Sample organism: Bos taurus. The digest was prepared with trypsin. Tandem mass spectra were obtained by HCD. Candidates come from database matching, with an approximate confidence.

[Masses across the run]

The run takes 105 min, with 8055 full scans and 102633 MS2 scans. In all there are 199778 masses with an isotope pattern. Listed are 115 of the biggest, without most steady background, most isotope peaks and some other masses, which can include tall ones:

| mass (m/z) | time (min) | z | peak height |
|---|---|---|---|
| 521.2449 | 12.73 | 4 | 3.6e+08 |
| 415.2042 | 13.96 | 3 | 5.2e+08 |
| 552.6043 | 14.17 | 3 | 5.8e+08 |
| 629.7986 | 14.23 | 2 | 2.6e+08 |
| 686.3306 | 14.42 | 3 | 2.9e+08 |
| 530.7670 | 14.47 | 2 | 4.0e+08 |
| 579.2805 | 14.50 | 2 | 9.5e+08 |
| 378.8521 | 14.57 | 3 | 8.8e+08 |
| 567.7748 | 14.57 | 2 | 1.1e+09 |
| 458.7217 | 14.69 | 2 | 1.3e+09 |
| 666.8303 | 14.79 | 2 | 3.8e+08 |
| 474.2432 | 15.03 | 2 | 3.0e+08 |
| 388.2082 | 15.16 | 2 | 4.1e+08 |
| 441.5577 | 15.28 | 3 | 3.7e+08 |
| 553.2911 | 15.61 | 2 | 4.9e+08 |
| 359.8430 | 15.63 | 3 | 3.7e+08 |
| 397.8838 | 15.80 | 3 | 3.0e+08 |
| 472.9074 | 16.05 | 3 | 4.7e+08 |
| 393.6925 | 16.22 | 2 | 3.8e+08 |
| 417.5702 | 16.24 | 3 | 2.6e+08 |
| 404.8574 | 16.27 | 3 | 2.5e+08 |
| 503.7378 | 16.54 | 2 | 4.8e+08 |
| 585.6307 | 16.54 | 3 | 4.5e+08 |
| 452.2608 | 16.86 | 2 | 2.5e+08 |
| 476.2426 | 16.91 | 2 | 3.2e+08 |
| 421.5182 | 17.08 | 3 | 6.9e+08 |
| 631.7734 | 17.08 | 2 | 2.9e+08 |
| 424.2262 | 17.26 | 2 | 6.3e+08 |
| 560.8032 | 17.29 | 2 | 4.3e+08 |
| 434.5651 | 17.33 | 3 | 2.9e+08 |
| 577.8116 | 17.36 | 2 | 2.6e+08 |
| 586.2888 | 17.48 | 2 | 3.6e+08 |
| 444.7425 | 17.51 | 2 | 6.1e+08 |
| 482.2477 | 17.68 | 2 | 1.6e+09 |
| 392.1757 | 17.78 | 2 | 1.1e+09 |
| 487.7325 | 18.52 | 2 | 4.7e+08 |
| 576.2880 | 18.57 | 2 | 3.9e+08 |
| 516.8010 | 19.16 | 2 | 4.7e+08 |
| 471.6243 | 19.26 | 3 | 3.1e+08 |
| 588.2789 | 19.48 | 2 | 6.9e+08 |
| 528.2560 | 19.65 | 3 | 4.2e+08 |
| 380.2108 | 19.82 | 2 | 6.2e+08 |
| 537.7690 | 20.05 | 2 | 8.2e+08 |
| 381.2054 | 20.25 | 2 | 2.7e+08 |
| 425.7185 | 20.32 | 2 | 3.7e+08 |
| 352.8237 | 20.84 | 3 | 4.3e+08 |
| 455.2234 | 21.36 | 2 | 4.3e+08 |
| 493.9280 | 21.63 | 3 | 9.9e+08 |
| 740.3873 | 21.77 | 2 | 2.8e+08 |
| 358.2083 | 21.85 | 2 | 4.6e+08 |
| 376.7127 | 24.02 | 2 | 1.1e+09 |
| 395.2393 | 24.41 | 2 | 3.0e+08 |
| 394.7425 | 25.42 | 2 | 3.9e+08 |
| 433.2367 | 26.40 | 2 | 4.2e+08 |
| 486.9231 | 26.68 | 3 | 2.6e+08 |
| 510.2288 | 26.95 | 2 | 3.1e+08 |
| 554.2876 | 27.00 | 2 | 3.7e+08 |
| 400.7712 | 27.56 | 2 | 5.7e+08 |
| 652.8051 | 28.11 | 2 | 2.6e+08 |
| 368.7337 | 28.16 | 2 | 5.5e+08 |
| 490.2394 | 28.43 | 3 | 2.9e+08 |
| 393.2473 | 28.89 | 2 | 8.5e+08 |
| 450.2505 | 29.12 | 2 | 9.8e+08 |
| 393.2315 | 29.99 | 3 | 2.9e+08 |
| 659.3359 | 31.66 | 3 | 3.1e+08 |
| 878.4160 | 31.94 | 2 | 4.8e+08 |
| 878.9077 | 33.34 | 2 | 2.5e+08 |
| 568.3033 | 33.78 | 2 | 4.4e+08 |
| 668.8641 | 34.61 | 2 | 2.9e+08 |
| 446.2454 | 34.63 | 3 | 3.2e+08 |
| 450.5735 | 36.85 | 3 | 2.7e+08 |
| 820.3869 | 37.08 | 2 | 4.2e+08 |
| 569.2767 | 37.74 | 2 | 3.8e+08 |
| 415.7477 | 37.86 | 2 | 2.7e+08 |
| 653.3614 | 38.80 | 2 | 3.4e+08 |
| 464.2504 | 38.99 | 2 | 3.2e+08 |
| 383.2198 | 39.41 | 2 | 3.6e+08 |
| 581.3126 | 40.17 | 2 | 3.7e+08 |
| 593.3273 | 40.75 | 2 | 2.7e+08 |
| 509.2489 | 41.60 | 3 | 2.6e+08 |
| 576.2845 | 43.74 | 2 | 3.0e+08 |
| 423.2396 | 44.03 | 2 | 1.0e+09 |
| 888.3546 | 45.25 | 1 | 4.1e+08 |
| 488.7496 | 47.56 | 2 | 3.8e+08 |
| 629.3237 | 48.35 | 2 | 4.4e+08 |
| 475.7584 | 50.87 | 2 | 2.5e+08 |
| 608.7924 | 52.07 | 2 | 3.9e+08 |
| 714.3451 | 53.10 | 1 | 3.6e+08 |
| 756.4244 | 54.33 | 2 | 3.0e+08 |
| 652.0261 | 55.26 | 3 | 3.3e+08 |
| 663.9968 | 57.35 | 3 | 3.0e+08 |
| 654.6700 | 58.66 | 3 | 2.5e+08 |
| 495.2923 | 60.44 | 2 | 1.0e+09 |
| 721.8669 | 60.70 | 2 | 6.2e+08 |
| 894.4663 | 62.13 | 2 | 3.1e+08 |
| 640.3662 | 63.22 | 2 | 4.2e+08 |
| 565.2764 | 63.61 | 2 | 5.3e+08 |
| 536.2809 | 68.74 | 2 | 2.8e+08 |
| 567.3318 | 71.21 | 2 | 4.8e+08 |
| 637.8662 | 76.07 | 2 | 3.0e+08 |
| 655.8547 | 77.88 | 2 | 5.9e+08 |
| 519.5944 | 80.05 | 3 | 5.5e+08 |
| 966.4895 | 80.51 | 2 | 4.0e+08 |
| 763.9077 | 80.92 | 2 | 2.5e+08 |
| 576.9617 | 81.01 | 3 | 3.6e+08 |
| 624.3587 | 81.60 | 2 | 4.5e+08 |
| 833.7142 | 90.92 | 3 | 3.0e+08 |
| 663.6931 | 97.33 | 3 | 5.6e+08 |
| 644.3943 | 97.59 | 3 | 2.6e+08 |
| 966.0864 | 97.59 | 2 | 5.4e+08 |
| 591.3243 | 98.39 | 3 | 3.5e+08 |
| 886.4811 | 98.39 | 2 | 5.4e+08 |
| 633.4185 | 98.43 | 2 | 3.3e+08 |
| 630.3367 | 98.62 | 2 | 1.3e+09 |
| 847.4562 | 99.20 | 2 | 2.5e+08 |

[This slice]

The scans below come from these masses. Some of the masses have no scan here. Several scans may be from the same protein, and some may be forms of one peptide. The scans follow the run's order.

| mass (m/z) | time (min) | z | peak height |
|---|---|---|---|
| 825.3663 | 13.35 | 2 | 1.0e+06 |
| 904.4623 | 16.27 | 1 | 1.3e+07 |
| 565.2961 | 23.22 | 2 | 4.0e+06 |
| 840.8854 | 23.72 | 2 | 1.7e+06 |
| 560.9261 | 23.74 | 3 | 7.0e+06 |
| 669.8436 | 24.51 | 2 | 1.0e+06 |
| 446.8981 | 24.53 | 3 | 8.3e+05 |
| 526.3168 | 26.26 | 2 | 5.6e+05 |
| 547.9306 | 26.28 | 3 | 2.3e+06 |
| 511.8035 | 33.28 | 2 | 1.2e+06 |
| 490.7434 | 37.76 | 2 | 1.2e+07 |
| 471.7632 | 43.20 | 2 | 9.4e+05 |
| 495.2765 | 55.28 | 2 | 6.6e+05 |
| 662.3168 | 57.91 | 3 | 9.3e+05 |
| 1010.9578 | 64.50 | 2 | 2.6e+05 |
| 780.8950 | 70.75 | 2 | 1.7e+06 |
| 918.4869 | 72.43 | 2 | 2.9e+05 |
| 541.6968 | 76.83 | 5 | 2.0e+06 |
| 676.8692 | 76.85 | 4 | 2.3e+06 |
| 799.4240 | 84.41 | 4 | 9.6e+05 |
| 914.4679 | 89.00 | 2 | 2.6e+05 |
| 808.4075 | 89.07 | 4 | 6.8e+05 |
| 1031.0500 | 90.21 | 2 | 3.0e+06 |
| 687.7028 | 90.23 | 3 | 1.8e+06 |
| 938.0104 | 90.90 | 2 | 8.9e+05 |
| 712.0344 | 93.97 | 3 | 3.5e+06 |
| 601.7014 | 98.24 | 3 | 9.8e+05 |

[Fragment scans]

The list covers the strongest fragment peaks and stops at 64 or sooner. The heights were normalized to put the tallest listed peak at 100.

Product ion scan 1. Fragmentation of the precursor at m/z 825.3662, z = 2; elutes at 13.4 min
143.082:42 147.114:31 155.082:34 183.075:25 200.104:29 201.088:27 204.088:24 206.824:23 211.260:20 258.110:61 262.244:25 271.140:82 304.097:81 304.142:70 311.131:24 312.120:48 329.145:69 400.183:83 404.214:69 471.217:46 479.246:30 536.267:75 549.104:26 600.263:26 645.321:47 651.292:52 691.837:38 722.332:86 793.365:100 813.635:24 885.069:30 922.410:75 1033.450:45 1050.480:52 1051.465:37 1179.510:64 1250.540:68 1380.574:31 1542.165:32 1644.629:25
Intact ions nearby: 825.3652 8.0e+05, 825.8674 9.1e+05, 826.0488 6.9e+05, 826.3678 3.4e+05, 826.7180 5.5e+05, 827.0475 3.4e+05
Peptide: AAQEAEQEAADGSSGTK
Est. probability: 99%
Not ruled out: nothing close
From: Cell growth-regulating nucleolar protein (LYAR, A0AAA9RX06)
Ions assigned:
b2: 143.082
y1: 147.114
internal EA-H2O: 183.075
internal AQ: 200.104
internal EA: 201.088
internal QE: 258.110
b3: 271.140
internal AQE: 329.145
b4: 400.183
b5: 471.217
y5: 479.246
y6: 536.267
b6: 600.263
y7: 651.292
y8: 722.332
y9: 793.365
y10: 922.410
y11-NH3: 1033.450
y11: 1050.480
y12: 1179.510
y13: 1250.540

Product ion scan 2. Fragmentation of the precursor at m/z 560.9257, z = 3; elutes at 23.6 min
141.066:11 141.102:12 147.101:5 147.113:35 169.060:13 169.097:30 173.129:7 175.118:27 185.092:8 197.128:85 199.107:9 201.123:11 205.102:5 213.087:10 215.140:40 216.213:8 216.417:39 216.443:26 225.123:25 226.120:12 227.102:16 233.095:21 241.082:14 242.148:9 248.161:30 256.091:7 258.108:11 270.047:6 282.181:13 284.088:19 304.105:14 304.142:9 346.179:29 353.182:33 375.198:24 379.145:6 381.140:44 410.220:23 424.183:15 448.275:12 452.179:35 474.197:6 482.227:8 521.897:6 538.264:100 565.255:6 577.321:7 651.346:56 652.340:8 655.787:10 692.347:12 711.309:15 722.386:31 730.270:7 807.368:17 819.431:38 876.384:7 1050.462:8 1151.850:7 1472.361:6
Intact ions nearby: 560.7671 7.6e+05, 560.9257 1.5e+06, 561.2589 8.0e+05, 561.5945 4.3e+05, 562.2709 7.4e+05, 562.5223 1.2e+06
Peptide: ELQEMDKDDESLTK
Est. probability: 99%
Not ruled out: nothing close
From: Rho GDP-dissociation inhibitor 2 (ARHGDIB, Q9TU03)
Ions assigned:
y1: 147.113
a2: 215.140
b2-H2O: 225.123
y2: 248.161
b3-H2O: 353.182
y4: 448.275
b4-H2O: 482.227
y5: 577.321
y11++: 655.787
y6: 692.347
y12-NH3++: 711.309
y7: 807.368

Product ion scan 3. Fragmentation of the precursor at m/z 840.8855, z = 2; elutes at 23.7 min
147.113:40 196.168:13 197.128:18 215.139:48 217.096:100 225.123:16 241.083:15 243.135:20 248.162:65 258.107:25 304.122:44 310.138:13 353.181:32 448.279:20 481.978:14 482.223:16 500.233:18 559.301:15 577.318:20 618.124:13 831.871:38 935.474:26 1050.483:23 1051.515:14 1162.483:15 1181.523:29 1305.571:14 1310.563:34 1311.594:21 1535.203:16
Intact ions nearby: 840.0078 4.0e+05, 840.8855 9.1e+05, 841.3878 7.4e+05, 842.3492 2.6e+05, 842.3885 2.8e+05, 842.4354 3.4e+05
Same neutral mass as scan 2, at another charge and at about the same time. Shared peaks include scan 2's y1, y2, y4 and y5.
Peptide: ELQEMDKDDESLTK
Est. probability: 99%
Not ruled out: nothing close
From: Rho GDP-dissociation inhibitor 2 (ARHGDIB, Q9TU03)
Ions assigned:
y1: 147.113
a2: 215.139
b2-H2O: 225.123
b2: 243.135
y2: 248.162
internal QE: 258.107
b3-H2O: 353.181
y4: 448.279
b4-H2O: 482.223
b4: 500.233
y5-H2O: 559.301
y5: 577.318
p-H2O++: 831.871
y8: 935.474
y9: 1050.483
y10: 1181.523
y11: 1310.563

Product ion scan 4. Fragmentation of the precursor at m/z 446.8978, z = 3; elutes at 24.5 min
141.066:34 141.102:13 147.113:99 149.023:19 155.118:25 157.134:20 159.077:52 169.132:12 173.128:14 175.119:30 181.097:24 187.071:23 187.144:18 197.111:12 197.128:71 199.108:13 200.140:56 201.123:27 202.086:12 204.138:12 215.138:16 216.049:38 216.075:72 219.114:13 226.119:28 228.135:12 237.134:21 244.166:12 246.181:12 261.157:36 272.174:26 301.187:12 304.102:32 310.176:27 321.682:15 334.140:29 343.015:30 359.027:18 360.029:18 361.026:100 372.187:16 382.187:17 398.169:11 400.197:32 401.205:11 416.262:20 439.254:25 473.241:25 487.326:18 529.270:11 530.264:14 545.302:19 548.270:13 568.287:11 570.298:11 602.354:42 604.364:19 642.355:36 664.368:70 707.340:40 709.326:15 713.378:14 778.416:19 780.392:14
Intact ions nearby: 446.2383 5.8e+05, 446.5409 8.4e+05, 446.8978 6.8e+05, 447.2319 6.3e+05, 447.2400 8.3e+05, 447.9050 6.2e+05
Peptide: HVYPAEPELQR
Est. probability: 90%
Not ruled out: nothing close
From: Acyl-CoA dehydrogenase family member 10 (LOC511425, A0AAA9TJ26)
Ions assigned:
y1: 175.119
b2: 237.134
y5++: 321.682
b3-H2O: 382.187
b3: 400.197
y3: 416.262
y4: 545.302
b5: 568.287
y5: 642.355

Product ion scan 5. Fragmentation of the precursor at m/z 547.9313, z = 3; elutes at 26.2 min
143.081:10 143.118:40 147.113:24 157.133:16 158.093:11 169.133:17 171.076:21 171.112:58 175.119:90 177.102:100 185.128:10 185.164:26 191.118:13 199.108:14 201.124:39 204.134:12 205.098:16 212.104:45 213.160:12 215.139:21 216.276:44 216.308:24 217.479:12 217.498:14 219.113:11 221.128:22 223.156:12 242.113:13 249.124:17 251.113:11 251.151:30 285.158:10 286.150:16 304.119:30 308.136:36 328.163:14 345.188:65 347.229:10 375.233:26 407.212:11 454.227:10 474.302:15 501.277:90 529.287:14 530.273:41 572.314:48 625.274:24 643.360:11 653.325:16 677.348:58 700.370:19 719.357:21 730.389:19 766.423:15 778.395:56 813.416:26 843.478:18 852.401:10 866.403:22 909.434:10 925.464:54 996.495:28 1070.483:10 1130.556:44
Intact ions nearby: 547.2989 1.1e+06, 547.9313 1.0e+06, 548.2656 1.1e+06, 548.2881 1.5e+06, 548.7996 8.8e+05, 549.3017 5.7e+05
Peptide: GFP(+15.99)GHP(+15.99)GFP(+15.99)GAAGVP(+15.99)GR
Est. probability: 70%
Not ruled out: other (30%)
From: Collagen type IV alpha 4 chain (COL4A4, A0AAA9SRR2), if the peptide is right
Ions assigned:
y1-NH3: 158.093
y1: 175.119
a2: 177.102
b2: 205.098
internal P(+15.99)GA: 242.113
internal P(+15.99)GH: 308.136
y3-NH3: 328.163
y3: 345.188
y9++: 407.212
y5: 501.277
y6: 572.314
b6: 625.274
y7: 643.360
y8: 700.370
y15++: 719.357
y9: 813.416
b11: 1070.483
y12: 1130.556

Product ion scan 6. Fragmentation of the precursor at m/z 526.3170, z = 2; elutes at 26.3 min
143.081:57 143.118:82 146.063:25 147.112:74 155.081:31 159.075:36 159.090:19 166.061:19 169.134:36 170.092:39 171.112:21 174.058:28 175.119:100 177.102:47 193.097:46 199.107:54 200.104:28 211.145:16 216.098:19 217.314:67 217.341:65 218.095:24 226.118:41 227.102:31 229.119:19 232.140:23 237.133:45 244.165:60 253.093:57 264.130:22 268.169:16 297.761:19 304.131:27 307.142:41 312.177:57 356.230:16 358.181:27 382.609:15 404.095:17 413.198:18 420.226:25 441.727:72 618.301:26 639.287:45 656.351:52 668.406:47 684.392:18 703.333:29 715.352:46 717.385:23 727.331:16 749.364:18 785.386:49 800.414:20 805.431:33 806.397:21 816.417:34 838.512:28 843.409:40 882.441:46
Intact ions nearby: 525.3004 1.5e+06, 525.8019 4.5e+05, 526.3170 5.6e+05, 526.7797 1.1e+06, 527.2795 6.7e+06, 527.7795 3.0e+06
Peptide: AAAGLGIHTIK
Est. probability: 40%
Not ruled out: other (60%)
From: Acyl-CoA dehydrogenase family member 10 (LOC511425, A0AAA9TJ26), if the peptide is right
Ions assigned:
b2: 143.081
y1: 147.112
y6: 668.406
y8: 838.512

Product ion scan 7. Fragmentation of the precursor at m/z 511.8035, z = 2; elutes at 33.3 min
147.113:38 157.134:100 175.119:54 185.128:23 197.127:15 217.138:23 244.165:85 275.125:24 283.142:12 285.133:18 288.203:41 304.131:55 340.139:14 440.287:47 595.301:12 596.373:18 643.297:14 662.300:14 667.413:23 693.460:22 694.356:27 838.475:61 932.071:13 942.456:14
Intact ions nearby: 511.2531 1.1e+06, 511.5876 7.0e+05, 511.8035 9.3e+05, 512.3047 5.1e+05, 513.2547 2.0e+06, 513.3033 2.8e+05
Peptide: ALGNAGVPVPK
Est. probability: 99%
Not ruled out: nothing close
From: Acyl-CoA dehydrogenase family member 10 (LOC511425, A0AAA9TJ26)
Ions assigned:
y1: 147.113
a2: 157.134
b2: 185.128
internal VP: 197.127
y2: 244.165
y4: 440.287
y6: 596.373
y7: 667.413
y9: 838.475

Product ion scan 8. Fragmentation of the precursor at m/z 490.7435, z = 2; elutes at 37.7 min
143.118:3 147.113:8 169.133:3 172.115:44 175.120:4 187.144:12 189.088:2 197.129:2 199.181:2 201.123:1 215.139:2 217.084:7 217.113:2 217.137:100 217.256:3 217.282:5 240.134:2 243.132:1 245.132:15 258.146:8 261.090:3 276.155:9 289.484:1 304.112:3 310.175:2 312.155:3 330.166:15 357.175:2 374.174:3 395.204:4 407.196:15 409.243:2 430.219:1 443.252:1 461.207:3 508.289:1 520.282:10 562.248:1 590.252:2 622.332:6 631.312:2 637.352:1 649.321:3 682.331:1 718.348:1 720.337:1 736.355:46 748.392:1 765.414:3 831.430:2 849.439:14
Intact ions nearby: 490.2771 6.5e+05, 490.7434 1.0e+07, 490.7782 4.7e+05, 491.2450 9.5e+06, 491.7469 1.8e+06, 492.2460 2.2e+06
Peptide: MLSEIMEK
Est. probability: 99%
Not ruled out: nothing close
From: Adenylate kinase isoenzyme 1 (AK1, P00570)
Ions assigned:
y1: 147.113
internal LS: 201.123
internal EI-CO: 215.139
a2: 217.137
internal EI: 243.132
b2: 245.132
y2-H2O: 258.146
internal ME: 261.090
y2: 276.155
internal LSE-H2O: 312.155
internal LSE: 330.166
internal EIM: 374.174
y3: 407.196
internal LSEI: 443.252
b4: 461.207
y4: 520.282
y5-H2O: 631.312
y5: 649.321
y6-H2O: 718.348
y6: 736.355
y7-H2O: 831.430
y7: 849.439

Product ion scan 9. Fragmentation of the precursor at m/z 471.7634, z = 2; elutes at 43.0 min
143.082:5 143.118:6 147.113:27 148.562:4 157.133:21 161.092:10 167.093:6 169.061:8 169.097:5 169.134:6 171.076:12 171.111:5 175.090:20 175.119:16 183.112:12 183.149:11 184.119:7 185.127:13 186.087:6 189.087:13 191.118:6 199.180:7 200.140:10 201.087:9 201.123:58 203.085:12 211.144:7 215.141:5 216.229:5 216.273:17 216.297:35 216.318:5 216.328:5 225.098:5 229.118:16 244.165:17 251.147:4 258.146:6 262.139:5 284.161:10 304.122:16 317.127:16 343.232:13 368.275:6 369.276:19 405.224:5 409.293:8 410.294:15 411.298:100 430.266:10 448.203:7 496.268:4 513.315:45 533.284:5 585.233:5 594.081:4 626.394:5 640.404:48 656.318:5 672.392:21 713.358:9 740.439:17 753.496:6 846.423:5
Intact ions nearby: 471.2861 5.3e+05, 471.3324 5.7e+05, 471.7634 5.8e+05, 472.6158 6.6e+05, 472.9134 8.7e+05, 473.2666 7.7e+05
Peptide: AMNIPQIR
Est. probability: 95%
Not ruled out: nothing close
From: Dihydropyrimidine dehydrogenase [NADP(+)] (DPYD, Q28007)
Ions assigned:
a2: 175.090
y1: 175.119
b2: 203.085
b3: 317.127
y4: 513.315
y5: 626.394
y6: 740.439

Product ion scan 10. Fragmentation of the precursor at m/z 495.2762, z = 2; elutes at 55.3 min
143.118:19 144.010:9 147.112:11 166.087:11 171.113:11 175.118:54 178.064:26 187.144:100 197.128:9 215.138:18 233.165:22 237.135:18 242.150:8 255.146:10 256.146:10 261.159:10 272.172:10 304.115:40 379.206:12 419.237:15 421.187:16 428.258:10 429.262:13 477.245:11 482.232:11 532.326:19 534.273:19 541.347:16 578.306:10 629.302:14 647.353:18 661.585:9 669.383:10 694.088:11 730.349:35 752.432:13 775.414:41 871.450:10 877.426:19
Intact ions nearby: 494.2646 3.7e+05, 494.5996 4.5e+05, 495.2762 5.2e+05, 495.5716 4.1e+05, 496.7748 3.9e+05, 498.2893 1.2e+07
Peptide: TLQLLMDR
Est. probability: 99%
Not ruled out: nothing close
From: Eukaryotic translation initiation factor 3 subunit H (EIF3H, Q56JZ5)
Ions assigned:
y1: 175.118
a2: 187.144
b2-H2O: 197.128
b2: 215.138
y6-H2O++: 379.206
y3: 421.187
y4: 534.273
y5: 647.353
y6: 775.414

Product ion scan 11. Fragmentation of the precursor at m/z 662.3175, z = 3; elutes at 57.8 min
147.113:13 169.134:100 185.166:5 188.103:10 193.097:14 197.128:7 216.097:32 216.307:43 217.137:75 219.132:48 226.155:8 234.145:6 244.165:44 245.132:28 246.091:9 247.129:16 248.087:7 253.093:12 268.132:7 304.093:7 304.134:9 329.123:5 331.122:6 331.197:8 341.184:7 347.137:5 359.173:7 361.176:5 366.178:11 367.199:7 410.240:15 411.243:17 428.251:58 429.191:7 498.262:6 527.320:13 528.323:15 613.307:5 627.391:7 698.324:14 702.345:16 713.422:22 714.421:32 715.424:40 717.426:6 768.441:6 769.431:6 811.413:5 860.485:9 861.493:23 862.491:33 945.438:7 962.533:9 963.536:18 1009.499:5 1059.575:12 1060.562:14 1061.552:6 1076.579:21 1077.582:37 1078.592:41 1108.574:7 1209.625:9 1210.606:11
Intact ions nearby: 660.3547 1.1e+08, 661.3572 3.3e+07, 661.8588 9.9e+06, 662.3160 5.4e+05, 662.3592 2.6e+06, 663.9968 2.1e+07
Peptide: DHIFQGLTQDQGFYTSK
Est. probability: 90%
Not ruled out: nothing close
From: Dihydropyrimidine dehydrogenase [NADP(+)] (DPYD, Q28007)
Ions assigned:
y1: 147.113
y2: 234.145
b2: 253.093
b3: 366.178
y4: 498.262
b6: 698.324
y6: 702.345
b7: 811.413
y8: 945.438

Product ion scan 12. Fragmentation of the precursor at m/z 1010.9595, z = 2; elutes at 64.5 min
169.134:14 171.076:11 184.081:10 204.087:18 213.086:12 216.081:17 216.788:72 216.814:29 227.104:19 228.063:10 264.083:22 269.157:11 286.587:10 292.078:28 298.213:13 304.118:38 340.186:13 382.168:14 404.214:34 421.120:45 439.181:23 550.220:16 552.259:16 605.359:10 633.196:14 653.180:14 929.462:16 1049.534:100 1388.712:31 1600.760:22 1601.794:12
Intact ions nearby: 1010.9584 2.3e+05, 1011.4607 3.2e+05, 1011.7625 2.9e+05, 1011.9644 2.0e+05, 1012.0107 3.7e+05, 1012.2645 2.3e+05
Peptide: C(+57.02)MEPDPEIPSTFNSLQR
Est. probability: 90%
Not ruled out: nothing close
From: ADP-ribosylhydrolase ARH3 (ADPRS, Q3SYV9)
Ions assigned:
a2: 264.083
b2: 292.078
internal PEI: 340.186
b3: 421.120
internal EPDP: 439.181
b5: 633.196
y9: 1049.534
y12: 1388.712

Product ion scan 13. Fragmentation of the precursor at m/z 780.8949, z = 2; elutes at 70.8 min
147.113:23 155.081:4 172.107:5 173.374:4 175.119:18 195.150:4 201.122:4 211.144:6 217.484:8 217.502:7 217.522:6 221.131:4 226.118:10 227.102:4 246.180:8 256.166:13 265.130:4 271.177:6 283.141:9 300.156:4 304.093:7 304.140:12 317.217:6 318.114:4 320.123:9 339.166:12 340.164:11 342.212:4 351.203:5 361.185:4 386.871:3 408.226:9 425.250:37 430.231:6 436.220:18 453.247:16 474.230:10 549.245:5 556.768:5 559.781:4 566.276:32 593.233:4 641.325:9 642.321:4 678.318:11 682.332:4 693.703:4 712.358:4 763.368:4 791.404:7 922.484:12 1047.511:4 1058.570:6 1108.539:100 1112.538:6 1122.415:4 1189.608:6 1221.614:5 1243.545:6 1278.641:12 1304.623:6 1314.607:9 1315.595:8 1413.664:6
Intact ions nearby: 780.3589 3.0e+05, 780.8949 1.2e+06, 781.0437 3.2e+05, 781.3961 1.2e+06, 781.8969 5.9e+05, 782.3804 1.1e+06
Peptide: GPQGLP(+15.99)GFLGFP(+15.99)GER
Est. probability: 70%
Not ruled out: other (30%)
From: Collagen type IV alpha 4 chain (COL4A4, A0AAA9SRR2), if the peptide is right
Ions assigned:
b2: 155.081
y1: 175.119
b3-H2O: 265.130
b3: 283.141
b4: 340.164
y3: 361.185
a5: 425.250
b5-NH3: 436.220
b5: 453.247
y4: 474.230
y6: 678.318
y7: 791.404
b10-H2O: 922.484
y10: 1108.539
y11: 1221.614
y12: 1278.641

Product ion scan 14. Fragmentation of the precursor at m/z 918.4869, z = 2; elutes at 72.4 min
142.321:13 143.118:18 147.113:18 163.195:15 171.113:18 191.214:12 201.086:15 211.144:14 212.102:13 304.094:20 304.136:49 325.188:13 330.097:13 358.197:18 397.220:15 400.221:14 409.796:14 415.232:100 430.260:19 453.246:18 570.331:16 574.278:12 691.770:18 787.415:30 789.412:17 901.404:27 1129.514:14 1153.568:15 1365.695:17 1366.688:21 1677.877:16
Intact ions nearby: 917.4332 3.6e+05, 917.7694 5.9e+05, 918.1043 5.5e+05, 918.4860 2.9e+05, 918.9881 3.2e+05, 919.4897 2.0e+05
Peptide: GLQTAVLSNNFYLPNGK
Est. probability: 90%
Not ruled out: nothing close
From: Acyl-CoA dehydrogenase family member 10 (LOC511425, A0AAA9TJ26)
Ions assigned:
a2: 143.118
y1: 147.113
b2: 171.113
internal LPN: 325.188
y4-H2O: 397.220
b4: 400.221
y4: 415.232
b5-H2O: 453.246
b6: 570.331
y10: 1153.568

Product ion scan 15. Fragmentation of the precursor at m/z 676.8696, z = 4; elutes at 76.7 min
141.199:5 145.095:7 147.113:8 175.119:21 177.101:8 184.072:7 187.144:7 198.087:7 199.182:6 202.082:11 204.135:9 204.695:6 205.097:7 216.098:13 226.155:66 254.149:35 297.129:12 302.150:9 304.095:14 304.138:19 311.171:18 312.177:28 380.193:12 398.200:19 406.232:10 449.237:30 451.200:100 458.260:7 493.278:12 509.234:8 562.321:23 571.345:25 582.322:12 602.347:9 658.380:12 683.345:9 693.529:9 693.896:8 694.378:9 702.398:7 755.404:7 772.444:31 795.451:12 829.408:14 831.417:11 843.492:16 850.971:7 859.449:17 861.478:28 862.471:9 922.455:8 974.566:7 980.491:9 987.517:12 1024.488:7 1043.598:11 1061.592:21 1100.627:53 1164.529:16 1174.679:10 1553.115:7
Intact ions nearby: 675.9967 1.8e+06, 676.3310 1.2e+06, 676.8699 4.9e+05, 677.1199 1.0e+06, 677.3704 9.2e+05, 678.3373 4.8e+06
Peptide: KLSELSNSQQSVQTLSLWLIHHR
Est. probability: 99%
Not ruled out: nothing close
From: Regulation of nuclear pre-mRNA domain-containing protein 1A (RPRD1A, Q0P5J9)
Ions assigned:
y1: 175.119
y2: 312.177
y3: 449.237
b4: 458.260
y4: 562.321
b5: 571.345
b6: 658.380
y11++: 702.398
y13++: 795.451
y14-NH3++: 850.971
b8: 859.449
y6: 861.478
y7: 974.566
b9: 987.517
y8-H2O: 1043.598
y8: 1061.592
y9: 1174.679

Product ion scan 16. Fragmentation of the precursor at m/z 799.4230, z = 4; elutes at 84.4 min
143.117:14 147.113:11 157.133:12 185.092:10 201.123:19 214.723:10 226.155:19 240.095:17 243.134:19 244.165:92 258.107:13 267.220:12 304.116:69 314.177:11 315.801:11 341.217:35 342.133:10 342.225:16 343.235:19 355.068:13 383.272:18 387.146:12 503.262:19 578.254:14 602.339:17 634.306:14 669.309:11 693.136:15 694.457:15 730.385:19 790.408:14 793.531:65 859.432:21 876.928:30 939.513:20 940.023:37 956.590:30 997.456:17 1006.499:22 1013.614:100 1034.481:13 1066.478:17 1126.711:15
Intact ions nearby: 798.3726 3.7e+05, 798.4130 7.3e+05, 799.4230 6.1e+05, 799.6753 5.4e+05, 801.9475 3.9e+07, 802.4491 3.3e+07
Peptide: IIRPLTVYGLEDAPGGHGEVLFEQVC(+57.02)VPK selected as M+1
Est. probability: 99%
Not ruled out: nothing close
From: Acyl-CoA dehydrogenase family member 10 (LOC511425, A0AAA9TJ26)
Ions assigned:
y1: 147.113
internal TV: 201.123
y2-H2O: 226.155
internal EQ-H2O: 240.095
internal LE: 243.134
y2: 244.165
internal EQ: 258.107
y3: 343.235
b3: 383.272
y4: 503.262
y5: 602.339
b6: 694.457
y6: 730.385
b7: 793.531
y7: 859.432
y16++: 876.928
b8: 956.590
y8: 1006.499
b9: 1013.614
y19++: 1034.481
b10: 1126.711

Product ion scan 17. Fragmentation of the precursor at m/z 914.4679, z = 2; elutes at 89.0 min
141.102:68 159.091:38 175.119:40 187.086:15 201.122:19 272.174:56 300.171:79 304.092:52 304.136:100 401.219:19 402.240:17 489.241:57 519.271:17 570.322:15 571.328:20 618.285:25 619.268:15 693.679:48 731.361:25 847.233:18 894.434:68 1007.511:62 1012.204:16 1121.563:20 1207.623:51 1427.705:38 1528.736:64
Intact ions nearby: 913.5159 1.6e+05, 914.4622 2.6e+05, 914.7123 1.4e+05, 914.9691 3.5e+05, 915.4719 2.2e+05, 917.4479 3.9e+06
Peptide: LWTGYSLLYLEGQER
Est. probability: 99%
Not ruled out: nothing close
From: Collagen type IV alpha 4 chain (COL4A4, A0AAA9SRR2)
Ions assigned:
imm(W): 159.091
y1: 175.119
internal SL: 201.122
a2: 272.174
b2: 300.171
b3: 401.219
y4: 489.241
y5: 618.285
y6: 731.361
y7: 894.434
y8: 1007.511
y10: 1207.623
y12: 1427.705
y13: 1528.736

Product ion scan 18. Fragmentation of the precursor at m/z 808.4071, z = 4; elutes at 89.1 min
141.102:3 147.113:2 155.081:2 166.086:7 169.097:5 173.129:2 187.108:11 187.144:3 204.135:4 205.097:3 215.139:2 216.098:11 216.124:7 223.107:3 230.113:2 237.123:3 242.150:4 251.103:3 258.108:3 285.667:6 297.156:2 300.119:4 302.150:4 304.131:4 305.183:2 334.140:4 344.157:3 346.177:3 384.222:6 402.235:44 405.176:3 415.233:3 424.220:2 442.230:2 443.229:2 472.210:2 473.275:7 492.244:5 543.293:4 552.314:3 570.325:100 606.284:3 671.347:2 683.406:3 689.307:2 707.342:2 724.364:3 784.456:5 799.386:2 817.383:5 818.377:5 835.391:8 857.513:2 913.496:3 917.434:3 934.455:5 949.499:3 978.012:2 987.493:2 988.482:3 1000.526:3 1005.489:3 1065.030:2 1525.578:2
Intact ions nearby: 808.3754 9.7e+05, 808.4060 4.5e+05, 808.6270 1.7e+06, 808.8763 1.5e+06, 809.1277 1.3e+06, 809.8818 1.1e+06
Peptide: DVPGFLQQSQSSGPGQAAVWHRLEELYTK selected as M+2
Est. probability: 55%
Not ruled out: other (45%)
From: 26S proteasome non-ATPase regulatory subunit 13 (PSMD13, Q5E964), if the peptide is right
Ions assigned:
y1: 147.113
a2: 187.108
y16++: 949.499
y17++: 978.012
y19++: 1065.030

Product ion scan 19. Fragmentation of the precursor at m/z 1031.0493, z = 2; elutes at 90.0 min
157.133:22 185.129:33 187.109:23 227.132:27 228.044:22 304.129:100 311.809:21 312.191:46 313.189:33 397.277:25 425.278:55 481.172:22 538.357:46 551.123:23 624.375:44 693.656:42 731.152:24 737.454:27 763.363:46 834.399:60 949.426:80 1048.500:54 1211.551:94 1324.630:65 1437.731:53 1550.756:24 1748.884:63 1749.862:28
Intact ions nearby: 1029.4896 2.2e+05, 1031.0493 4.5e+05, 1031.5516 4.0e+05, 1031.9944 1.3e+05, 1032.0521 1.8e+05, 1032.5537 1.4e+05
Peptide: IAQPTLLLYVDAGPETMTK
Est. probability: 99%
Not ruled out: nothing close
From: Adenylate kinase isoenzyme 1 (AK1, P00570)
Ions assigned:
a2: 157.133
b2: 185.129
internal PTL: 312.191
b3: 313.189
internal PTLL: 425.278
internal PTLLL: 538.357
b6: 624.375
b7: 737.454
y7: 763.363
y8: 834.399
y9: 949.426
y10: 1048.500
y11: 1211.551
y12: 1324.630
y13: 1437.731
y16: 1748.884

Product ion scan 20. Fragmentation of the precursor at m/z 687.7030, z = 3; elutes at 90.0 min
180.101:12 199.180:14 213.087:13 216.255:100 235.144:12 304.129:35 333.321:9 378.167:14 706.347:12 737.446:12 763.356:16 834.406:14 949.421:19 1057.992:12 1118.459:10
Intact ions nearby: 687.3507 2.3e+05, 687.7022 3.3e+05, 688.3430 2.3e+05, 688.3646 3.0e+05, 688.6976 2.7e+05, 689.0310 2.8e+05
Same neutral mass as scan 19, in a different charge state and at about the same time. Shared peaks include scan 19's b7, y7, y8 and y9.
Peptide: IAQPTLLLYVDAGPETMTK
Est. probability: 90%
Not ruled out: nothing close
From: Adenylate kinase isoenzyme 1 (AK1, P00570)
Ions assigned:
y6: 706.347
b7: 737.446
y7: 763.356
y8: 834.406
y9: 949.421

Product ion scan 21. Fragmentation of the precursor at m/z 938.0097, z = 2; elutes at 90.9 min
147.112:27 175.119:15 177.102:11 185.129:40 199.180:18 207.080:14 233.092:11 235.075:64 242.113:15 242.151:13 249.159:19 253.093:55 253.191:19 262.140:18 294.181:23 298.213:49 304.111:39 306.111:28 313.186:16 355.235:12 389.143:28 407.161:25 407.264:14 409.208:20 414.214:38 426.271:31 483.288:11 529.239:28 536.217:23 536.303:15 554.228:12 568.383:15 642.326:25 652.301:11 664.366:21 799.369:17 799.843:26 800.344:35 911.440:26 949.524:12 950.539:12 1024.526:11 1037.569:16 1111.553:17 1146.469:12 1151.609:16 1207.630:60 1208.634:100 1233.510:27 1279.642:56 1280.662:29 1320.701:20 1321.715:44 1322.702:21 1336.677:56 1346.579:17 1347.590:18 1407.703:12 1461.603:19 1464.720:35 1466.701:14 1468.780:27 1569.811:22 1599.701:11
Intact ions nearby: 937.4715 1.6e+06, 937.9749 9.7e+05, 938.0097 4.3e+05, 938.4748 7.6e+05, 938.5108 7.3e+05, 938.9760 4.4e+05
Peptide: IALLGAGPASISC(+57.02)ASFLAR
Est. probability: 99%
Not ruled out: nothing close
From: Dihydropyrimidine dehydrogenase [NADP(+)] (DPYD, Q28007)
Ions assigned:
y1: 175.119
b2: 185.129
internal LGA: 242.151
b3: 298.213
internal ALLG: 355.235
y6: 664.366
y8: 911.440
y9: 1024.526
y10: 1111.553
y12: 1279.642
y13: 1336.677
y14: 1407.703
y15: 1464.720

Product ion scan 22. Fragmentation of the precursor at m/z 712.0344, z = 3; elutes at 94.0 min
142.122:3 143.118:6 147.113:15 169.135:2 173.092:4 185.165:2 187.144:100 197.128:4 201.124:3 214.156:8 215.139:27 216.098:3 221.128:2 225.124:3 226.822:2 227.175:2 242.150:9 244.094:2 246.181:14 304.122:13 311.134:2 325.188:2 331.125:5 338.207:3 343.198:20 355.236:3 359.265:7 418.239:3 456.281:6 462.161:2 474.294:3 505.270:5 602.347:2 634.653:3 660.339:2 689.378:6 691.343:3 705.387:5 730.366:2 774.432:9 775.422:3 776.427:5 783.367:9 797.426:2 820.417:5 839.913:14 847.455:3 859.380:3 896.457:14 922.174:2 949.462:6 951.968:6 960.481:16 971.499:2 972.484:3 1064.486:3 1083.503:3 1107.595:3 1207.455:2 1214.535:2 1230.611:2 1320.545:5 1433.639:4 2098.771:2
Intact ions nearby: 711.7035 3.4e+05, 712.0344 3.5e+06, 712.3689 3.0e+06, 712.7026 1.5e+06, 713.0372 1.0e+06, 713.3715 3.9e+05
Peptide: TLQLLMDRVDEMSQDIVK
Est. probability: 99%
Not ruled out: nothing close
From: Eukaryotic translation initiation factor 3 subunit H (EIF3H, Q56JZ5)
Ions assigned:
y1: 147.113
a2: 187.144
b2-H2O: 197.128
internal LQ-CO: 214.156
b2: 215.139
internal SQ: 216.098
internal LL: 227.175
internal LQ: 242.150
internal QD: 244.094
y2: 246.181
b3-H2O: 325.188
internal SQD: 331.125
b3: 343.198
internal LQL: 355.236
y3: 359.265
b4: 456.281
y4: 474.294
y5: 602.347
y11++: 660.339
y6: 689.378
y13++: 783.367
b7-H2O: 797.426
y7: 820.417
y14++: 839.913
y15++: 896.457
y8: 949.462
y16-NH3++: 951.968
y16++: 960.481
y9: 1064.486

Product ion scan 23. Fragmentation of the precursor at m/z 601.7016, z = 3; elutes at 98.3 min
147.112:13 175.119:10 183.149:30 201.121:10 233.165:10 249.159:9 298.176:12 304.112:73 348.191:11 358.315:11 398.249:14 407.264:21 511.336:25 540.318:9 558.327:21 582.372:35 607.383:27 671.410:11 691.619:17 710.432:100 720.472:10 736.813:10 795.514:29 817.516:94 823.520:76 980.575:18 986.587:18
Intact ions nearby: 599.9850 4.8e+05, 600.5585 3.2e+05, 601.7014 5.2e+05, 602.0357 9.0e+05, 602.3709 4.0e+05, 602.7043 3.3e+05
Peptide: RLQIAQLYPISIFIK
Est. probability: 99%
Not ruled out: nothing close
From: Disks large homolog 1 (DLG1, A0A3Q1MC76)
Ions assigned:
y1: 147.112
internal PIS: 298.176
internal SIF: 348.191
b3: 398.249
y3: 407.264
b4: 511.336
internal PISIF: 558.327
b5: 582.372
y5: 607.383
internal PISIFI: 671.410
b6: 710.432
y6: 720.472
y7: 817.516
b7: 823.520
y8: 980.575
b8: 986.587

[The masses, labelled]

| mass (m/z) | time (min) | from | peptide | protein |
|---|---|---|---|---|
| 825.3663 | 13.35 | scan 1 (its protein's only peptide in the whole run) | AAQEAEQEAADGSSGTK | LYAR (rests on one peptide) |
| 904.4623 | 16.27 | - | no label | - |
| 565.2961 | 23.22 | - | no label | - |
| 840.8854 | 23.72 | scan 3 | ELQEMDKDDESLTK | ARHGDIB |
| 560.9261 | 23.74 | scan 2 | ELQEMDKDDESLTK | ARHGDIB |
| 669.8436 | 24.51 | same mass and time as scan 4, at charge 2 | HVYPAEPELQR | Acyl-CoA dehydrogenase family member 10 (A0AAA9TJ26) |
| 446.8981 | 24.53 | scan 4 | HVYPAEPELQR | Acyl-CoA dehydrogenase family member 10 (A0AAA9TJ26) |
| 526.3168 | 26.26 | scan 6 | AAAGLGIHTIK (only a guess) | Acyl-CoA dehydrogenase family member 10 (A0AAA9TJ26), if the peptide is right |
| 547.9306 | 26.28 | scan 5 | GFP(+15.99)GHP(+15.99)GFP(+15.99)GAAGVP(+15.99)GR (uncertain) | COL4A4, if the peptide is right |
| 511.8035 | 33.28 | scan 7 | ALGNAGVPVPK | Acyl-CoA dehydrogenase family member 10 (A0AAA9TJ26) |
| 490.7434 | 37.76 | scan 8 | MLSEIMEK | AK1 |
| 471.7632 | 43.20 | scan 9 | AMNIPQIR | DPYD |
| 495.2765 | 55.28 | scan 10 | TLQLLMDR | EIF3H |
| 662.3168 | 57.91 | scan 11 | DHIFQGLTQDQGFYTSK | DPYD |
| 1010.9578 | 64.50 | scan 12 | C(+57.02)MEPDPEIPSTFNSLQR | ADPRS |
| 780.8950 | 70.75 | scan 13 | GPQGLP(+15.99)GFLGFP(+15.99)GER (uncertain) | COL4A4, if the peptide is right |
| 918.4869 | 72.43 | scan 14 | GLQTAVLSNNFYLPNGK | Acyl-CoA dehydrogenase family member 10 (A0AAA9TJ26) |
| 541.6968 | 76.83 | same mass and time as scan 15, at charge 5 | KLSELSNSQQSVQTLSLWLIHHR | RPRD1A |
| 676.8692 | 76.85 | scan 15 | KLSELSNSQQSVQTLSLWLIHHR | RPRD1A |
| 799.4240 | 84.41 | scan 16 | IIRPLTVYGLEDAPGGHGEVLFEQVC(+57.02)VPK selected as M+1 | Acyl-CoA dehydrogenase family member 10 (A0AAA9TJ26) |
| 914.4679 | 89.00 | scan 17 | LWTGYSLLYLEGQER | COL4A4 |
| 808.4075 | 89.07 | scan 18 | DVPGFLQQSQSSGPGQAAVWHRLEELYTK selected as M+2 (uncertain) | PSMD13, if the peptide is right |
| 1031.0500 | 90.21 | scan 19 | IAQPTLLLYVDAGPETMTK | AK1 |
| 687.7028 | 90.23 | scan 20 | IAQPTLLLYVDAGPETMTK | AK1 |
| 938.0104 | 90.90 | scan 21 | IALLGAGPASISC(+57.02)ASFLAR | DPYD |
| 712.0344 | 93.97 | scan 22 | TLQLLMDRVDEMSQDIVK | EIF3H |
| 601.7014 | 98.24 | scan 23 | RLQIAQLYPISIFIK | DLG1 |

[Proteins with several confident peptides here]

- Scans 4, 7, 14 and 16: 4 peptides of Acyl-CoA dehydrogenase family member 10 (LOC511425, A0AAA9TJ26). These scans cover residues 215-231, 401-411, 739-749 and 930-958 of its 1121 residues. Scan 6 may belong here too.
- Scans 8, 19 and 20: 2 peptides of Adenylate kinase isoenzyme 1 (AK1, P00570). These scans cover residues 56-63 and 109-127 of its 194 residues.
- Scans 9, 11 and 21: 3 peptides of Dihydropyrimidine dehydrogenase [NADP(+)] (DPYD, Q28007). These scans cover residues 165-172, 190-208 and 291-307 of its 1025 residues.
- Scans 10 and 22: 2 peptides of Eukaryotic translation initiation factor 3 subunit H (EIF3H, Q56JZ5). These scans cover residues 242-259 of its 352 residues.